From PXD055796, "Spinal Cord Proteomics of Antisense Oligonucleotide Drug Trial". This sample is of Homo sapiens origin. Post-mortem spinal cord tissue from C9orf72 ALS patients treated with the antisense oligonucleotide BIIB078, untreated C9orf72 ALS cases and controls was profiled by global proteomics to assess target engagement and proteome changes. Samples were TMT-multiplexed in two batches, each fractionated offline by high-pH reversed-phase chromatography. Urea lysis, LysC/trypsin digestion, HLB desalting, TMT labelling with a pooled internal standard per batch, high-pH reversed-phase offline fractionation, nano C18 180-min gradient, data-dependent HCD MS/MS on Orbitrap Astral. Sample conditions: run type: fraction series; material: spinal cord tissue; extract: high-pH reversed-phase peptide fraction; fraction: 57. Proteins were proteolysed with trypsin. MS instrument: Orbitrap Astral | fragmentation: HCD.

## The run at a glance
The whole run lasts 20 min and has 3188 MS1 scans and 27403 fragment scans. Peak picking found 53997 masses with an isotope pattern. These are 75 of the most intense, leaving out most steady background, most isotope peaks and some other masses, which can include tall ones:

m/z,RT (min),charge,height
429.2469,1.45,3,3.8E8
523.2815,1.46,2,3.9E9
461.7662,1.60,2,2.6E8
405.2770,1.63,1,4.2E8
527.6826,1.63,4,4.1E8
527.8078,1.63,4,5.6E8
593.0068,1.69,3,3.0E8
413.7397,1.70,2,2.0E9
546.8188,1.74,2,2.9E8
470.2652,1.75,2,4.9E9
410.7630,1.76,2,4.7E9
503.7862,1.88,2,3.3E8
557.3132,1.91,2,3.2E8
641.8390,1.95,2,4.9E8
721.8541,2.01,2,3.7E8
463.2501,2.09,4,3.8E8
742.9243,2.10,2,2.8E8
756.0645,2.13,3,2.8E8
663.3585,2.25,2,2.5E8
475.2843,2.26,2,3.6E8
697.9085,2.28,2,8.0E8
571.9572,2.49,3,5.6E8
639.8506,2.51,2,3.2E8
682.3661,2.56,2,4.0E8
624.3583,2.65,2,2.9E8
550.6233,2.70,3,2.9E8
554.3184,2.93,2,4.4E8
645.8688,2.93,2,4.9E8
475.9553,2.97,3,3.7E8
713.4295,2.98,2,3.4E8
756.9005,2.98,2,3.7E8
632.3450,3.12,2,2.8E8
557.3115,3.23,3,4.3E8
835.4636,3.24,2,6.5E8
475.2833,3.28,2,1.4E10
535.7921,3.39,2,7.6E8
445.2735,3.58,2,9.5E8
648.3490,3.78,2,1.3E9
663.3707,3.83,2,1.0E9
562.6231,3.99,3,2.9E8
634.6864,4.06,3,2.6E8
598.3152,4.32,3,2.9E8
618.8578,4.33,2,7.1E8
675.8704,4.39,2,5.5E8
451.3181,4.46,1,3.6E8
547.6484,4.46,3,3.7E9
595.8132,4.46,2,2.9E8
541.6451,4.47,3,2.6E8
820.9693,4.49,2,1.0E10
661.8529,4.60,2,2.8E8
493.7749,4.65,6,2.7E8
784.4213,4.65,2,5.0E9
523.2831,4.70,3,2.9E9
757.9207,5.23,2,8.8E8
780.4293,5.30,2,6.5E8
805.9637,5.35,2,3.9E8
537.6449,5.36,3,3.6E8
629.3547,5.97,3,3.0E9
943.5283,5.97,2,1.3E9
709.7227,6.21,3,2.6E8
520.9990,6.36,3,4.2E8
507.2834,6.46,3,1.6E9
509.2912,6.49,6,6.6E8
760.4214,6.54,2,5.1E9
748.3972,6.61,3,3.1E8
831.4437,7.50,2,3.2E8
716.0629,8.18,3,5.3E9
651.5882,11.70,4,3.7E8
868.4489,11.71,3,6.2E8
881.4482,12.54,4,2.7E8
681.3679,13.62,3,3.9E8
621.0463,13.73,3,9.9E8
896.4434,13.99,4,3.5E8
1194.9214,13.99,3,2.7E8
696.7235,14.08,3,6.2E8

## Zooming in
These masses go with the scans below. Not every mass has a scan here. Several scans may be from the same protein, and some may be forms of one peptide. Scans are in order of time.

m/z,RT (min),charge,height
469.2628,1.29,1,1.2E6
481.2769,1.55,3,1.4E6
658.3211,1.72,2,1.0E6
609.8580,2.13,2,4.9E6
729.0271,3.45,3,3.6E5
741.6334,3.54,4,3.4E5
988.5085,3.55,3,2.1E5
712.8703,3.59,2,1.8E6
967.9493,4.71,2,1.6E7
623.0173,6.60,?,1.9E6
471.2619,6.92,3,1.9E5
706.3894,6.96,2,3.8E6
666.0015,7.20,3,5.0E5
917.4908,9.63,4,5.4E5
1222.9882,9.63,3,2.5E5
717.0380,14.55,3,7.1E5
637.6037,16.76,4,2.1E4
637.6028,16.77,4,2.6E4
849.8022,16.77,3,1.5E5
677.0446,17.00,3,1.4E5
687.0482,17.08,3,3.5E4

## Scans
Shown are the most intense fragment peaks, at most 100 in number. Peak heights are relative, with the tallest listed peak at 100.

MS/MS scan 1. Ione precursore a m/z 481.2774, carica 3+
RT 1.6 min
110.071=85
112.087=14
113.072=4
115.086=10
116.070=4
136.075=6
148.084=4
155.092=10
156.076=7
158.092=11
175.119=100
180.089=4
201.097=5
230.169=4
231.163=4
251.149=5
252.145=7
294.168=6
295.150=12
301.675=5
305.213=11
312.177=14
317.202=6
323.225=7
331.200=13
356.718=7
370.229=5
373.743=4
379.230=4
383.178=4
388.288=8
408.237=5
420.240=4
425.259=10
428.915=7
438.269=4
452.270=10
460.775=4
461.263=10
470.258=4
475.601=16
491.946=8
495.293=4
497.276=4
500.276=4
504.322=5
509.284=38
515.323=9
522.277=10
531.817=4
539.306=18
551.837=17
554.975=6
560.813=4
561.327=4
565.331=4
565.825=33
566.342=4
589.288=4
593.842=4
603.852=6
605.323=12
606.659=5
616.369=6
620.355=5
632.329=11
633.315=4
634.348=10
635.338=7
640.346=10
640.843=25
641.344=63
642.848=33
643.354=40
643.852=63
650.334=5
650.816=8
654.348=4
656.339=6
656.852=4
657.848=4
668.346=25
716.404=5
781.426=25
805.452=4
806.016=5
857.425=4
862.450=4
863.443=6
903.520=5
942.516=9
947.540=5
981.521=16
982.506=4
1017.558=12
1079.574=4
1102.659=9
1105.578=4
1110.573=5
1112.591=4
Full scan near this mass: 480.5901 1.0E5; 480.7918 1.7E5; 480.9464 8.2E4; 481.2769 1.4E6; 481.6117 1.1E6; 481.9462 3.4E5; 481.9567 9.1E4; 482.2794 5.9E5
Candidates: {"[+304.2071]-RAEIENLHR": "confident, 99%"}
Fragment matches: {"Imm-H": 110.071, "Imm-R-NH3": 112.087, "y1-NH3": 158.092, "y1": 175.119, "b1(2+)": 231.163, "internal LH": 251.149, "y2-H2O": 294.168, "y2-NH3": 295.150, "intact tag": 305.213, "y2": 312.177, "b3(2+)": 331.200, "b4-NH3(2+)": 379.230, "y3-NH3": 408.237, "y3": 425.259, "b5(2+)": 452.270, "internal IENL": 470.258, "p-NH3(3+)": 475.601, "b6-H2O(2+)": 500.276, "b6(2+)": 509.284, "b2-NH3": 515.323, "y4-NH3": 522.277, "y4": 539.306, "b7(2+)": 565.825, "b8(2+)": 634.348, "y5-H2O": 650.334, "y5": 668.346, "y6": 781.426, "b5": 903.520, "y8": 981.521, "b6": 1017.558}

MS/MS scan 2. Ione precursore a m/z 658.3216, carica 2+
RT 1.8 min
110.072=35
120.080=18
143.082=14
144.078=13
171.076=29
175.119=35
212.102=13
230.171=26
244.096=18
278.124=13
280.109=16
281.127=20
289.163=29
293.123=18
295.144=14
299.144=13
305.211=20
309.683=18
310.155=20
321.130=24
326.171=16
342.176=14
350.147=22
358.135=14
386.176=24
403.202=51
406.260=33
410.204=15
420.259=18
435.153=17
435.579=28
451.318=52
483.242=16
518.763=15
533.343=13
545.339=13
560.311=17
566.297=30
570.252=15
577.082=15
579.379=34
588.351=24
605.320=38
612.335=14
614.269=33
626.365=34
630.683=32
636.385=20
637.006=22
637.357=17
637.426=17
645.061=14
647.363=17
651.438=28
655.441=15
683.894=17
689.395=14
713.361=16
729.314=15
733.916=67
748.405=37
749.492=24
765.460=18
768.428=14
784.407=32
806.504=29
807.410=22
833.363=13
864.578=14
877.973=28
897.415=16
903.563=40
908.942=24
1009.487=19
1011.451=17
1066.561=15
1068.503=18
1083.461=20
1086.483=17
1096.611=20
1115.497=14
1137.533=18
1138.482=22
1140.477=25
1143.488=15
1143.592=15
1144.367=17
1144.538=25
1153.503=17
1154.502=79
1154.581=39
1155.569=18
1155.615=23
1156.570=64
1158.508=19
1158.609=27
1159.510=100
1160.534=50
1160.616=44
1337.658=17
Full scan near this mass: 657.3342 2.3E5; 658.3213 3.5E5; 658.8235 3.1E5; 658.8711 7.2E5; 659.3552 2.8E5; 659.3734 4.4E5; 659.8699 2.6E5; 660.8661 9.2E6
Candidates: {"[+304.2071]-TC[+57.0215]FAENNR": "fairly confident, 85%"}
Fragment matches: {"Imm-F": 120.080, "y1": 175.119, "y2": 289.163, "y3-NH3": 386.176, "y3": 403.202, "b1": 406.260, "b2": 566.297, "b3": 713.361, "b4": 784.407, "b6-H2O": 1009.487}

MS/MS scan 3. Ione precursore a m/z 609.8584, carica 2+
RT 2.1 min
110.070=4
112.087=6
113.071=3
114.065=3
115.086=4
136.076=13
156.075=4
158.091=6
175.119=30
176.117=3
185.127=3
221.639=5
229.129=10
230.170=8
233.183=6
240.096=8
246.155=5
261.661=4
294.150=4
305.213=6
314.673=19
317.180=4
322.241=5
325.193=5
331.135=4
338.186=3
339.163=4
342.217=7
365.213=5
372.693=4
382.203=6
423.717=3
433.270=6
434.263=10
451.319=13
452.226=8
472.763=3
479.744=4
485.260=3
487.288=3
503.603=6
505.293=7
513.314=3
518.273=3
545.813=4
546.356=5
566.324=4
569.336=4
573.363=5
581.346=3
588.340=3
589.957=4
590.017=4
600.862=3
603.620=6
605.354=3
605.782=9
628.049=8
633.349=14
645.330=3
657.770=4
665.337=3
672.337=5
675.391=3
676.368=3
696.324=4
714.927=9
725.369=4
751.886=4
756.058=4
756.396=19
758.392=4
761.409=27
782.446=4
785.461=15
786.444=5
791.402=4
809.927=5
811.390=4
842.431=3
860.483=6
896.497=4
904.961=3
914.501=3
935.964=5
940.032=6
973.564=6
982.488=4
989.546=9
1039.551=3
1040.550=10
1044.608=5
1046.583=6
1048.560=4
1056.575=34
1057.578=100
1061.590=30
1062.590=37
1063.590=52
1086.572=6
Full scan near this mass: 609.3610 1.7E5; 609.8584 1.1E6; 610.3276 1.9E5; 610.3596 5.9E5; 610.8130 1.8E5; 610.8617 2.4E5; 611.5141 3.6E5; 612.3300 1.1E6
Candidates: {"[+304.2071]-EAQQVLAR": "confident, 99%"}
Fragment matches: {"Imm-R-NH3": 112.087, "y1-NH3": 158.091, "y1": 175.119, "y2-NH3": 229.129, "y2": 246.155, "intact tag": 305.213, "y3-NH3": 342.217, "b2-H2O": 487.288, "b2": 505.293, "y5-NH3": 569.336, "p-H2O(2+)": 600.862, "a3": 605.354, "b3": 633.349, "b4": 761.409, "y7": 785.461, "b5": 860.483, "b6": 973.564, "b7": 1044.608}

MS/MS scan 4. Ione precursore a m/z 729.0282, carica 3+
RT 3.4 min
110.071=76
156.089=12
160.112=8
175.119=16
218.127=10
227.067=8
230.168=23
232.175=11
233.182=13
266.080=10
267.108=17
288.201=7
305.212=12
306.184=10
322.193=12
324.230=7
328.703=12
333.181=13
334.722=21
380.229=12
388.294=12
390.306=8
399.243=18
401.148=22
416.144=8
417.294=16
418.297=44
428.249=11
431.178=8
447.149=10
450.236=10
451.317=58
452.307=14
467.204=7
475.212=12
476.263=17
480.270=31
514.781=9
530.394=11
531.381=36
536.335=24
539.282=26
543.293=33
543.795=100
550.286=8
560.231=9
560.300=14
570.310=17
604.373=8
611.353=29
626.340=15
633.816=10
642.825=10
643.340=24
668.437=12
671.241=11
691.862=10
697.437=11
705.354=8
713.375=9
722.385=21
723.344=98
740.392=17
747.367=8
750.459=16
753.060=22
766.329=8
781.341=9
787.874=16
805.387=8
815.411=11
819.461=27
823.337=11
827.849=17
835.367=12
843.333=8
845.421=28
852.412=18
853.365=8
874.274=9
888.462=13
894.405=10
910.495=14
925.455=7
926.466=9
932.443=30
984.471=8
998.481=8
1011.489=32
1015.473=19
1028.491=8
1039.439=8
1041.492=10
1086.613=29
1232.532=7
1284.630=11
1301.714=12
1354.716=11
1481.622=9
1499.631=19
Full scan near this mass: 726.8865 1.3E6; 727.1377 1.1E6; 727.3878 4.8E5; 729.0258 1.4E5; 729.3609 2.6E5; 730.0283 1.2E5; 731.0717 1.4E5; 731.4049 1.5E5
Candidates: {"[+304.2071]-IIHED[-18.0106]GYSEDEC[+57.0215]K[+304.2071]": "leaning, 75%", "[+304.2071]-IIHEDGYS[-18.0106]EDEC[+57.0215]K[+304.2071]": "doubtful, 5%"}
Same sequence; the site is what is uncertain.
Fragment matches (top candidate): {"Imm-H": 110.071, "intact tag": 305.212, "b3(2+)": 334.722, "a1": 390.306, "b4(2+)": 399.243, "b1": 418.297, "internal ED[-18.0106]GY": 447.149, "y1": 451.317, "b6(2+)": 476.263, "b2": 531.381, "y2": 611.353, "b3": 668.437, "y3-H2O": 722.385, "b10(2+)": 723.344, "y3": 740.392, "b11(2+)": 787.874, "y11(2+)": 827.849, "y5": 984.471, "y10-H2O": 1499.631}

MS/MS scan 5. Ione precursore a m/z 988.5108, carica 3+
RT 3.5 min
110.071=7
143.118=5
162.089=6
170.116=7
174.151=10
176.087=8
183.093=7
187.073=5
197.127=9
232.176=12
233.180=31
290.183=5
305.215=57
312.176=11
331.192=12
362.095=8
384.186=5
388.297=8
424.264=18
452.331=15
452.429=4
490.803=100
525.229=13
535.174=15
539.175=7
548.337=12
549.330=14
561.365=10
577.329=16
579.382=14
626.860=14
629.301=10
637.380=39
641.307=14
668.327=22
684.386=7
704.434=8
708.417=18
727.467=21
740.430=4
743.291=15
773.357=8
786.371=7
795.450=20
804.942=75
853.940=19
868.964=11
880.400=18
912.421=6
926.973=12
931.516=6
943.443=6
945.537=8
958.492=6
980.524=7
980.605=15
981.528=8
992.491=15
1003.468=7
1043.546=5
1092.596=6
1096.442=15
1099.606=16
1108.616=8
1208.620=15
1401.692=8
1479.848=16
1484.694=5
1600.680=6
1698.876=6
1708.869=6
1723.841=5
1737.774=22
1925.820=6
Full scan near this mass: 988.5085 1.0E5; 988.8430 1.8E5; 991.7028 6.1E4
Candidates: {"[+304.2071]-QK[+304.2071]N[+0.9840]SGQNLEEDMGQSEQK[+304.2071]": "fairly confident, 95%"}
Fragment matches: {"intact tag": 305.215, "b3(2+)": 490.803, "y2-H2O": 561.365, "y2": 579.382, "b6(2+)": 626.860, "y3": 708.417, "b8(2+)": 740.430, "y4": 795.450, "b9(2+)": 804.942, "b11(2+)": 926.973, "y6": 980.524, "b3": 980.605, "y6 iso1": 981.528, "b12(2+)": 992.491, "b8": 1479.848, "y10": 1484.694}

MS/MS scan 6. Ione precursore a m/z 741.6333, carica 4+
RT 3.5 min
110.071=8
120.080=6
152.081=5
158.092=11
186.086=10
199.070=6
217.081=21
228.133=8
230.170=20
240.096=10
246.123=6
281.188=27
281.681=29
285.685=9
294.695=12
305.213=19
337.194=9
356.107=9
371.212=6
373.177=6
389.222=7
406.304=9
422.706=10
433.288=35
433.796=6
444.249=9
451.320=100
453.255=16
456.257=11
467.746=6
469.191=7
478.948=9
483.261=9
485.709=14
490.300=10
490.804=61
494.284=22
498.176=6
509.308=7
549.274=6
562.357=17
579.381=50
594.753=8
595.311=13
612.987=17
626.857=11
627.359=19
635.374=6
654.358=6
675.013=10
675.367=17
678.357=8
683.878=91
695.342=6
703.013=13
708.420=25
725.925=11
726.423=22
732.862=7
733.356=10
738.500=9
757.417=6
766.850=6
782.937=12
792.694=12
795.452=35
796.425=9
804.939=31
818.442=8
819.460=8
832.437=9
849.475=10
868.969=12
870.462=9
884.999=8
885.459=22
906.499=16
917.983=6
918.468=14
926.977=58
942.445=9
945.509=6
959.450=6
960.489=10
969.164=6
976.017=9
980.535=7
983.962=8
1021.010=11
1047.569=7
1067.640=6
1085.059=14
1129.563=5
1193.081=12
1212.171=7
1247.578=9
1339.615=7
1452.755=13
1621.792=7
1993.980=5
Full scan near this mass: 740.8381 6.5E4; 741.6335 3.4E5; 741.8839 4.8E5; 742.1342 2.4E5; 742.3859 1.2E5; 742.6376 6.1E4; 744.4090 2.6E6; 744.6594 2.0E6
Same neutral mass as scan 5, in a different charge state and at about the same time. The peaks in common include that scan's b3(2+), b6(2+), b9(2+), b11(2+), y2, y3, y4 and y6.
Candidates: {"[+304.2071]-QK[+304.2071]N[+0.9840]SGQNLEEDMGQSEQK[+304.2071]": "fairly confident, 95%"}
Fragment matches: {"internal GQ-CO": 158.092, "internal GQ": 186.086, "internal SE-H2O": 199.070, "internal SE": 217.081, "internal NL": 228.133, "y2-NH3(2+)": 281.681, "intact tag": 305.213, "y4-H2O(2+)": 389.222, "b2(2+)": 433.288, "y1": 451.320, "y5-H2O(2+)": 453.255, "b3(2+)": 490.804, "y2-NH3": 562.357, "y2": 579.381, "b6(2+)": 626.857, "b7-NH3(2+)": 675.367, "b7(2+)": 683.878, "y3": 708.420, "y4": 795.452, "b9-NH3(2+)": 796.425, "b9(2+)": 804.939, "y5-NH3": 906.499, "b11-H2O(2+)": 917.983, "b11-NH3(2+)": 918.468, "b11(2+)": 926.977, "y6": 980.535, "y15-NH3(2+)": 983.962, "b13(2+)": 1021.010, "b4": 1067.640, "b14(2+)": 1085.059, "b16(2+)": 1193.081}

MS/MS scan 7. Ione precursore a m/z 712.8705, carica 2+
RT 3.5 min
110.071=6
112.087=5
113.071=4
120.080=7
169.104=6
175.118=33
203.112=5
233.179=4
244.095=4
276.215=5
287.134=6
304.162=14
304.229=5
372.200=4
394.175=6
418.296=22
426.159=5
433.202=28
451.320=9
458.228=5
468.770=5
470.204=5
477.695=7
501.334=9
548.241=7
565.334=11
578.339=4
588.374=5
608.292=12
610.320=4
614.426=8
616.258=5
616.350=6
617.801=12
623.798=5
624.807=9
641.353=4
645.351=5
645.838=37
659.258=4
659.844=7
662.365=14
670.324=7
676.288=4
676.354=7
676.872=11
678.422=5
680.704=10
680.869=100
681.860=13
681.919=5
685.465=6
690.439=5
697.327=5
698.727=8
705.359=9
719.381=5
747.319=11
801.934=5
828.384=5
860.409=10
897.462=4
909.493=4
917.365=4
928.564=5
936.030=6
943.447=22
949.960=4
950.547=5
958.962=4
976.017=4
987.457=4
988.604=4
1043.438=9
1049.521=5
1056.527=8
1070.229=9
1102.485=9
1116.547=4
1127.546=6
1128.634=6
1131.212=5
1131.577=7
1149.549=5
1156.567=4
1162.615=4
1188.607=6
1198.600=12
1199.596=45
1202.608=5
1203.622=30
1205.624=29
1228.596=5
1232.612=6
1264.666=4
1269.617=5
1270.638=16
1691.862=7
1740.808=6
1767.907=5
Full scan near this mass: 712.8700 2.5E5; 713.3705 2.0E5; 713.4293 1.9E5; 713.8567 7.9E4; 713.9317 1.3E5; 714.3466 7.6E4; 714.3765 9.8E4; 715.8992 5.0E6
Candidates: {"[+304.2071]-LM[+15.9949]LAQDEER": "confident, 99%"}
Fragment matches: {"Imm-R-NH3": 112.087, "y1": 175.118, "y2-NH3": 287.134, "y2": 304.162, "b1": 418.296, "y3": 433.202, "b2-CH4SO": 501.334, "y4": 548.241, "b2": 565.334, "y5-NH3": 659.258, "y5": 676.288, "b3": 678.422, "p-CH4SO(2+)": 680.869, "y6": 747.319, "y7": 860.409, "y8-CH4SO": 943.447, "b8-H2O": 1232.612}

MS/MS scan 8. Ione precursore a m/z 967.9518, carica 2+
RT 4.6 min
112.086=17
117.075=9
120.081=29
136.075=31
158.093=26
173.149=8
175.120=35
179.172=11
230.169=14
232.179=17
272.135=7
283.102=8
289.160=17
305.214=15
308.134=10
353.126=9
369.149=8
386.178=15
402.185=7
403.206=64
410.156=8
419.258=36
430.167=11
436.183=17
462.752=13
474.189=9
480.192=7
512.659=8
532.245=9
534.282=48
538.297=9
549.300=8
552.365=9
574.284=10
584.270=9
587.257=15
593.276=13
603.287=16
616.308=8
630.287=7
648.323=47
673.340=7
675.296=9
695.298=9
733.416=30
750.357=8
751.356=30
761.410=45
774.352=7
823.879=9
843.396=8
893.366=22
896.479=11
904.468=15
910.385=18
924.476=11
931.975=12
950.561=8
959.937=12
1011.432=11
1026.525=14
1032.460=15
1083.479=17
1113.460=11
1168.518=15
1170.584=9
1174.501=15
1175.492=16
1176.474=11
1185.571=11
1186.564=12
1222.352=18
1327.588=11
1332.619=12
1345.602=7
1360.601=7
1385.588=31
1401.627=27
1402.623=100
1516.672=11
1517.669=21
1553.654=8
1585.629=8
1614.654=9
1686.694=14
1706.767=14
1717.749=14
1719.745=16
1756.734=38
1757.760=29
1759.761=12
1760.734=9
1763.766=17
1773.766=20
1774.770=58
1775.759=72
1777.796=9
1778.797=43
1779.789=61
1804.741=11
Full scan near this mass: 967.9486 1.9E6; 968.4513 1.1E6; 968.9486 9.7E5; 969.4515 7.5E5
Compared with scan 2, this peptide measures about 619.26 Da heavier. Recurring here: scan 2's y1, y2 and y3. Moved by the same mass: scan 2's b2 to 1185.571 (b8 here), b3 to 1332.619 (b9 here).
Candidates: {"[+304.2071]-NDGGIYTC[+57.0215]FAENNR": "confident, 99%"}
Fragment matches: {"Imm-R-NH3": 112.086, "Imm-F": 120.081, "Imm-Y": 136.075, "y1-NH3": 158.093, "y1": 175.120, "y2-NH3": 272.135, "y2": 289.160, "intact tag": 305.214, "y3-NH3": 386.178, "y3": 403.206, "b1": 419.258, "internal TC[+57.0215]FA": 480.192, "y4": 532.245, "b2": 534.282, "b3-NH3": 574.284, "y5": 603.287, "b4": 648.323, "a5": 733.416, "y6": 750.357, "b5": 761.410, "y7-NH3": 893.366, "a6": 896.479, "y7": 910.385, "b6": 924.476, "y8": 1011.432, "b8-NH3": 1168.518, "y9": 1174.501, "b8": 1185.571, "b8 iso1": 1186.564, "y11-NH3": 1327.588, "b9": 1332.619, "y12": 1401.627, "y13": 1516.672, "y13 iso1": 1517.669}

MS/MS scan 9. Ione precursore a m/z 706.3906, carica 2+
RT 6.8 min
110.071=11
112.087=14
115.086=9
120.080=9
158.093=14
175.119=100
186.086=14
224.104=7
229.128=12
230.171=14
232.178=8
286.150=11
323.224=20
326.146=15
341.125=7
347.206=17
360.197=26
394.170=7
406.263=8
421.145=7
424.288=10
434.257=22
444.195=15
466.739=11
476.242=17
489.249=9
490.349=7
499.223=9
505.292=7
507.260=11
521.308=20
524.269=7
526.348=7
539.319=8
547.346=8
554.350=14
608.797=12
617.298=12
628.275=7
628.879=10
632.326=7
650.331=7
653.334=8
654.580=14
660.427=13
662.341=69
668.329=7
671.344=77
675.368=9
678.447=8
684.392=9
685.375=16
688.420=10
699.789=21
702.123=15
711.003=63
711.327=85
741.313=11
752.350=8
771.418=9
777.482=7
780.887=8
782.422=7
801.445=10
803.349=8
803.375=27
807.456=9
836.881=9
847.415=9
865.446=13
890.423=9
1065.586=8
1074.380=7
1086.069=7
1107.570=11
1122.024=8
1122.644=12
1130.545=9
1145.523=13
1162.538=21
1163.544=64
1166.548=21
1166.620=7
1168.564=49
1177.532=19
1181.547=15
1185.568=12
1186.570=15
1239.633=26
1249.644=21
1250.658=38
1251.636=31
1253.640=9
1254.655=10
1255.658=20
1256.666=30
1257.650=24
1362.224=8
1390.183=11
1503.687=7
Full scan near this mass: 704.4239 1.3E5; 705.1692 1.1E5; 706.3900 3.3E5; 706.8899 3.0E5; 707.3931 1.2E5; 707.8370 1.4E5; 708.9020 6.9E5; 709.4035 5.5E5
Candidates: {"[+304.2071]-ELIFEETAR": "confident, 99%"}
Fragment matches: {"Imm-R-NH3": 112.087, "Imm-F": 120.080, "y1-NH3": 158.093, "y1": 175.119, "y2-NH3": 229.128, "y3": 347.206, "a1": 406.263, "b1": 434.257, "y4": 476.242, "b2": 547.346, "b3": 660.427, "y6": 752.350, "y7-H2O": 847.415, "y7": 865.446, "b6": 1065.586, "b7": 1166.620}

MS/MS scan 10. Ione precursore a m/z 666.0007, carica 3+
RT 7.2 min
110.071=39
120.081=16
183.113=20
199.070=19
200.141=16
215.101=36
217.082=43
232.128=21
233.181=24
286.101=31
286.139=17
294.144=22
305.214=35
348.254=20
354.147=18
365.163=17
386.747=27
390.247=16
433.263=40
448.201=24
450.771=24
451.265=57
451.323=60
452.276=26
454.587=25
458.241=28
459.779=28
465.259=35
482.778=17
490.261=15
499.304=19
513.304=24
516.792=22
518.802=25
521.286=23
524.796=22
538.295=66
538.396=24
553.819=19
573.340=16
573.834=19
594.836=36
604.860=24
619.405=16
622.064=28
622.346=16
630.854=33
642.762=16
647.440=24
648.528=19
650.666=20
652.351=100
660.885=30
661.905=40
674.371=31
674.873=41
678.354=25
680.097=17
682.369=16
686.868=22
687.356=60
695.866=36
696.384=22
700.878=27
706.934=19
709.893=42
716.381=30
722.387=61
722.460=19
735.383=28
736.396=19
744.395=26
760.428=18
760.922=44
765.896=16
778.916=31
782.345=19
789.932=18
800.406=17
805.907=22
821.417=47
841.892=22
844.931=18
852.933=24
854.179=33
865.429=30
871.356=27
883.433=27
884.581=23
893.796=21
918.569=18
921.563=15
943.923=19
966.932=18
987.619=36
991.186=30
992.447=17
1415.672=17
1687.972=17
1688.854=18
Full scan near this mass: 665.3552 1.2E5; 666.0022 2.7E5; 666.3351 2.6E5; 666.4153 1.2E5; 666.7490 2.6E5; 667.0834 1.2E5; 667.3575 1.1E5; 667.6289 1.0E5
Candidates: {"[+304.2071]-FR[+0.9840]ISHELDSASSEVN": "leaning, 70%"}
Fragment matches: {"Imm-H": 110.071, "Imm-F": 120.081, "y2-NH3": 215.101, "y2": 232.128, "intact tag": 305.214, "y4": 448.201, "b1": 452.276, "b5-NH3(2+)": 465.259, "b6(2+)": 538.295, "b7(2+)": 594.836, "b8(2+)": 652.351, "b9-H2O(2+)": 686.868, "b9-NH3(2+)": 687.356, "b9(2+)": 695.866, "b11-H2O(2+)": 765.896}

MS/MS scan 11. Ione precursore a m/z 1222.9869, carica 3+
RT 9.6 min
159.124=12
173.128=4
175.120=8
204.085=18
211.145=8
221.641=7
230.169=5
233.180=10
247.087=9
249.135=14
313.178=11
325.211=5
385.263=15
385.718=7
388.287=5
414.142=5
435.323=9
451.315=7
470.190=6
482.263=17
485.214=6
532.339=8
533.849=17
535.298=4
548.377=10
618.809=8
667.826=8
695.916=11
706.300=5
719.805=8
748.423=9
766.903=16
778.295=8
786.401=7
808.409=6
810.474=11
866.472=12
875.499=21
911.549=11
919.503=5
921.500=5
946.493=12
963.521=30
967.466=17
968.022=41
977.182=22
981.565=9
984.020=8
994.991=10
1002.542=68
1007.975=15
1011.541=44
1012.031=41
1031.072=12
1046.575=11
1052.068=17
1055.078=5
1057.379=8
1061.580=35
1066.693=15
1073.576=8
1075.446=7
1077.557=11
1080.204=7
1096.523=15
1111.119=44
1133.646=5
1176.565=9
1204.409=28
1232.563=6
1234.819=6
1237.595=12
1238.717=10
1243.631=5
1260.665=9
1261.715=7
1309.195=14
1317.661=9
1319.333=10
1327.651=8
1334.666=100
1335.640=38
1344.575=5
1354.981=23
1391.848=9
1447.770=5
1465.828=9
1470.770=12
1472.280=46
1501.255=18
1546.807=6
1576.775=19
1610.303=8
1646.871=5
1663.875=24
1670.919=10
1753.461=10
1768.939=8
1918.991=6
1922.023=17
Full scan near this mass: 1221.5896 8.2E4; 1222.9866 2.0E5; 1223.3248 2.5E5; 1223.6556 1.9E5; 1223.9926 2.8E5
Candidates: {"[+304.2071]-ETVK[+304.2071]PVEVEEGESVVLPC[+57.0215]NPPPSAEPLR": "confident, 99%"}
Fragment matches: {"y1": 175.120, "y4-NH3(2+)": 249.135, "y3": 385.263, "y9(2+)": 482.263, "internal LPC[+57.0215]N": 485.214, "b4(2+)": 533.849, "b2": 535.298, "y12(2+)": 667.826, "b9(2+)": 810.474, "y8": 866.472, "y9-NH3": 946.493, "y9": 963.521, "b12(2+)": 968.022, "b13-H2O(2+)": 1002.542, "b13(2+)": 1011.541, "b14-H2O(2+)": 1052.068, "b4": 1066.693, "y10": 1077.557, "y11": 1237.595, "y23-H2O(2+)": 1243.631, "y12": 1334.666, "b7": 1391.848, "y14": 1546.807, "y18": 1918.991}

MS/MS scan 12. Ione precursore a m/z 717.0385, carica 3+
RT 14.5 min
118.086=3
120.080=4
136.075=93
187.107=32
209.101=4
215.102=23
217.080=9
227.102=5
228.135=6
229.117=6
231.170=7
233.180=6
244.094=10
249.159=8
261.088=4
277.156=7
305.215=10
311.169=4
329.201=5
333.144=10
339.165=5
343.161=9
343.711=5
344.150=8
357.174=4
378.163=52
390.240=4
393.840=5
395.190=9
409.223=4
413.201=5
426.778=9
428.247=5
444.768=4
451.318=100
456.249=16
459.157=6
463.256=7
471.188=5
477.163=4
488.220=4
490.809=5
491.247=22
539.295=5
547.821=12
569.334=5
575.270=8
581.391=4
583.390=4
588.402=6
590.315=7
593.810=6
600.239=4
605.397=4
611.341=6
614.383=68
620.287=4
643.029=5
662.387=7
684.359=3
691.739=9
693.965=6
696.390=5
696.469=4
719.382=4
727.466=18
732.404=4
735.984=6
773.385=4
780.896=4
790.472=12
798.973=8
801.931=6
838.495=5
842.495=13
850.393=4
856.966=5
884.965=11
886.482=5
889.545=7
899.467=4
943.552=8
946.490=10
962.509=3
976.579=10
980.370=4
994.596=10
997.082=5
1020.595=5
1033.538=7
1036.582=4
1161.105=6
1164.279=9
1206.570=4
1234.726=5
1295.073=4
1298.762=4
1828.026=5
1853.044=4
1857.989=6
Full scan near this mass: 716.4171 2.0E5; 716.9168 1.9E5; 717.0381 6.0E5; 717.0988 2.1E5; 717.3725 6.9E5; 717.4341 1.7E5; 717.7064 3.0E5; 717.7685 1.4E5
Candidates: {"DVYIVQDLMETDLYK[+304.2071]": "confident, 99%"}
Fragment matches: {"Imm-Y": 136.075, "a2": 187.107, "b2": 215.102, "internal TD": 217.080, "internal VQ": 228.135, "internal DL": 229.117, "internal QD": 244.094, "internal YI-CO": 249.159, "internal ME": 261.088, "internal YI": 277.156, "intact tag": 305.215, "internal VQD": 343.161, "internal QDL": 357.174, "b3": 378.163, "y1": 451.318, "a4": 463.256, "internal METD": 477.163, "internal QDLM": 488.220, "b4": 491.247, "b5": 590.315, "y7-NH3(2+)": 593.810, "y2": 614.383, "y3": 727.466, "y4": 842.495, "y12(2+)": 886.482, "y5": 943.552, "b8": 946.490, "b10": 1206.570}

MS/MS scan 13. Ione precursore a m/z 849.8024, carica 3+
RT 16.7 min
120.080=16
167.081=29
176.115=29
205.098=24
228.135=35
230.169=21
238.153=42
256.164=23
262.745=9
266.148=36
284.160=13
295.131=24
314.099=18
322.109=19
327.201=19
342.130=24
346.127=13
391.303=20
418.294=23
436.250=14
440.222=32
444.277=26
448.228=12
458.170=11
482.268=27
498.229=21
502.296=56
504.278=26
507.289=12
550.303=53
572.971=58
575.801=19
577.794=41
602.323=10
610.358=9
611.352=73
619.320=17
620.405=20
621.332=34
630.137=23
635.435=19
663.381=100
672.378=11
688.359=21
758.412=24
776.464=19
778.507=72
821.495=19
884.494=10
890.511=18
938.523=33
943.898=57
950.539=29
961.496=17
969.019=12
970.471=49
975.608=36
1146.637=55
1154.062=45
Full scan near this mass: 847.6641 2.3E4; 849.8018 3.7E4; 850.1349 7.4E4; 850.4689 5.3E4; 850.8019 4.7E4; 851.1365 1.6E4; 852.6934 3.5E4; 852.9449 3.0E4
Candidates: {"[+304.2071]-MNILNLDPSVALGFFC[+57.0215]K[+304.2071]": "confident, 99%"}
Fragment matches: {"Imm-F": 120.080, "internal PSV-H2O": 266.148, "internal PSV": 284.160, "b1": 436.250, "b2": 550.303, "y2": 611.352, "b3": 663.381, "y3": 758.412, "b4": 776.464, "b5": 890.511, "y7": 1146.637}

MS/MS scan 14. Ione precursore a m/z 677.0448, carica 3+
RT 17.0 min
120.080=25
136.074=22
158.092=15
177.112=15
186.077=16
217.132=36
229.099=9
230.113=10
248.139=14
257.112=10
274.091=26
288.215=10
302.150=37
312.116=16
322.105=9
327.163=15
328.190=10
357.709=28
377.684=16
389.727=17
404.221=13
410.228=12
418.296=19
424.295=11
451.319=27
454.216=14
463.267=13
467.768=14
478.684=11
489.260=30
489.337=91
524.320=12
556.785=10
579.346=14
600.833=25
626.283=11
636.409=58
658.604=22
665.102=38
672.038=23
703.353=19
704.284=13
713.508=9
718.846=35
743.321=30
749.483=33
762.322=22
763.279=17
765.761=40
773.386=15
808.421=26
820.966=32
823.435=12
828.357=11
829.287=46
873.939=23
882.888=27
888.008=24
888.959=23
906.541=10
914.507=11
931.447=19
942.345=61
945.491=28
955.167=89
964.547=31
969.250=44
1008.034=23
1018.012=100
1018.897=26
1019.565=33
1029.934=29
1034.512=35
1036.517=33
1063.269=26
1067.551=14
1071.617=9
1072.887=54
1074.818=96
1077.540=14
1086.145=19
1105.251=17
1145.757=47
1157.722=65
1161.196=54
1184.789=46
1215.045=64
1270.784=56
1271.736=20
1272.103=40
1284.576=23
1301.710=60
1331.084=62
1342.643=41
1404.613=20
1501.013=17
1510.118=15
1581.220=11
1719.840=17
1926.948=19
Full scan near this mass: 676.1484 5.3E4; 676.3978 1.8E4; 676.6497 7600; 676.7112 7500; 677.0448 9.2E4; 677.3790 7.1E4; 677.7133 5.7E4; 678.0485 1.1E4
Candidates: {"[+304.2071]-IAFLPFGYLVDQWR": "fairly confident, 90%"}
Fragment matches: {"Imm-F": 120.080, "Imm-Y": 136.074, "y1-NH3": 158.092, "b1": 418.296, "y3": 489.260, "b2": 489.337, "b3": 636.409, "y5": 703.353, "b4": 749.483, "y8": 1036.517}

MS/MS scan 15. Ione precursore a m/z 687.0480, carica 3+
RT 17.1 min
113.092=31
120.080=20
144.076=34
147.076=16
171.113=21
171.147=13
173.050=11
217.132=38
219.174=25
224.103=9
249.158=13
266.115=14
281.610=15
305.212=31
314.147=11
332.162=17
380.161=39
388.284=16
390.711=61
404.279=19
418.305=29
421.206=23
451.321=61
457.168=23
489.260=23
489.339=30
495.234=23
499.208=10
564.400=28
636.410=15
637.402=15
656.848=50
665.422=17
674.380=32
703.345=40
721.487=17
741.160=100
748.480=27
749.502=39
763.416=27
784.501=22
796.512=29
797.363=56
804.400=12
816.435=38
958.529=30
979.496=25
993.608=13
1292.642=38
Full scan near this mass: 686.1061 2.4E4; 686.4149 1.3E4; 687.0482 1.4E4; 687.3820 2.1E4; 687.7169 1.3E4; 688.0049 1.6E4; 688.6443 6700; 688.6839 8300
Candidates: {"[+304.2071]-IAFIPFSYLVDQWR": "confident, 99%"}
Fragment matches: {"Imm-F": 120.080, "internal PFS": 332.162, "b1": 418.305, "y3": 489.260, "b2": 489.339, "b3": 636.410, "y5": 703.345, "b4": 749.502, "y6": 816.435, "y7": 979.496, "b6": 993.608, "y10-H2O": 1292.642}

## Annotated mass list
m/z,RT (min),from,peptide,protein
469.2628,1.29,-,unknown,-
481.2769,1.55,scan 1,[+304.2071]-RAEIENLHR,MOG
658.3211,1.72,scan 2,[+304.2071]-TC[+57.0215]FAENNR,CNTN1
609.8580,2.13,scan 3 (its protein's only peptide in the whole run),[+304.2071]-EAQQVLAR,ANKRD35 (rests on one peptide)
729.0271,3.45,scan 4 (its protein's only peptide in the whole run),[+304.2071]-IIHED[-18.0106]GYSEDEC[+57.0215]K[+304.2071] (uncertain),"GNAI3, if the peptide is right (rests on one peptide)"
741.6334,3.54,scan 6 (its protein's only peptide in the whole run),[+304.2071]-QK[+304.2071]N[+0.9840]SGQNLEEDMGQSEQK[+304.2071],GRPEL1 (rests on one peptide)
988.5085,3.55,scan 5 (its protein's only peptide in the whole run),[+304.2071]-QK[+304.2071]N[+0.9840]SGQNLEEDMGQSEQK[+304.2071],GRPEL1 (rests on one peptide)
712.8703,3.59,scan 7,[+304.2071]-LM[+15.9949]LAQDEER,XPOT
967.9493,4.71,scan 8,[+304.2071]-NDGGIYTC[+57.0215]FAENNR,CNTN1
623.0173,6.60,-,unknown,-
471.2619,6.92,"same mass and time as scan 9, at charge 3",[+304.2071]-ELIFEETAR,MAPK1
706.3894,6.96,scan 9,[+304.2071]-ELIFEETAR,MAPK1
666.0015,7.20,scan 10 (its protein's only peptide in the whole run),[+304.2071]-FR[+0.9840]ISHELDSASSEVN (uncertain),"SPP1, if the peptide is right (rests on one peptide)"
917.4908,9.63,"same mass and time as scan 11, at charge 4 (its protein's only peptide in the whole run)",[+304.2071]-ETVK[+304.2071]PVEVEEGESVVLPC[+57.0215]NPPPSAEPLR,L1CAM (rests on one peptide)
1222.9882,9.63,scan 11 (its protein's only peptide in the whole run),[+304.2071]-ETVK[+304.2071]PVEVEEGESVVLPC[+57.0215]NPPPSAEPLR,L1CAM (rests on one peptide)
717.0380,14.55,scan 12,DVYIVQDLMETDLYK[+304.2071],MAPK1 (or a close relative)
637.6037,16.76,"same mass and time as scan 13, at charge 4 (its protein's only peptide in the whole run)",[+304.2071]-MNILNLDPSVALGFFC[+57.0215]K[+304.2071],ATG4A (rests on one peptide)
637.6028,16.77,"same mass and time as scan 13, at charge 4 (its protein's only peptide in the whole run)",[+304.2071]-MNILNLDPSVALGFFC[+57.0215]K[+304.2071],ATG4A (rests on one peptide)
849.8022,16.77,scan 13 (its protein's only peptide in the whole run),[+304.2071]-MNILNLDPSVALGFFC[+57.0215]K[+304.2071],ATG4A (rests on one peptide)
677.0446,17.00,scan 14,[+304.2071]-IAFLPFGYLVDQWR,ACE
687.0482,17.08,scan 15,[+304.2071]-IAFIPFSYLVDQWR,ACE

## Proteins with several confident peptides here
- Scans 2 and 8: 2 peptides of Contactin-1 (CNTN1, Q12860). These scans cover residues 477-490 of its 1018 residues.
- Scans 9 and 12: 2 peptides of Mitogen-activated protein kinase 1 (MAPK1, P28482). These scans cover residues 100-114 and 345-353 of its 360 residues. 1 of the peptides could also come from a close relative.
- Scans 14 and 15: 2 peptides of Angiotensin-converting enzyme (ACE, P12821). These scans cover residues 462-475 and 1060-1073 of its 1306 residues.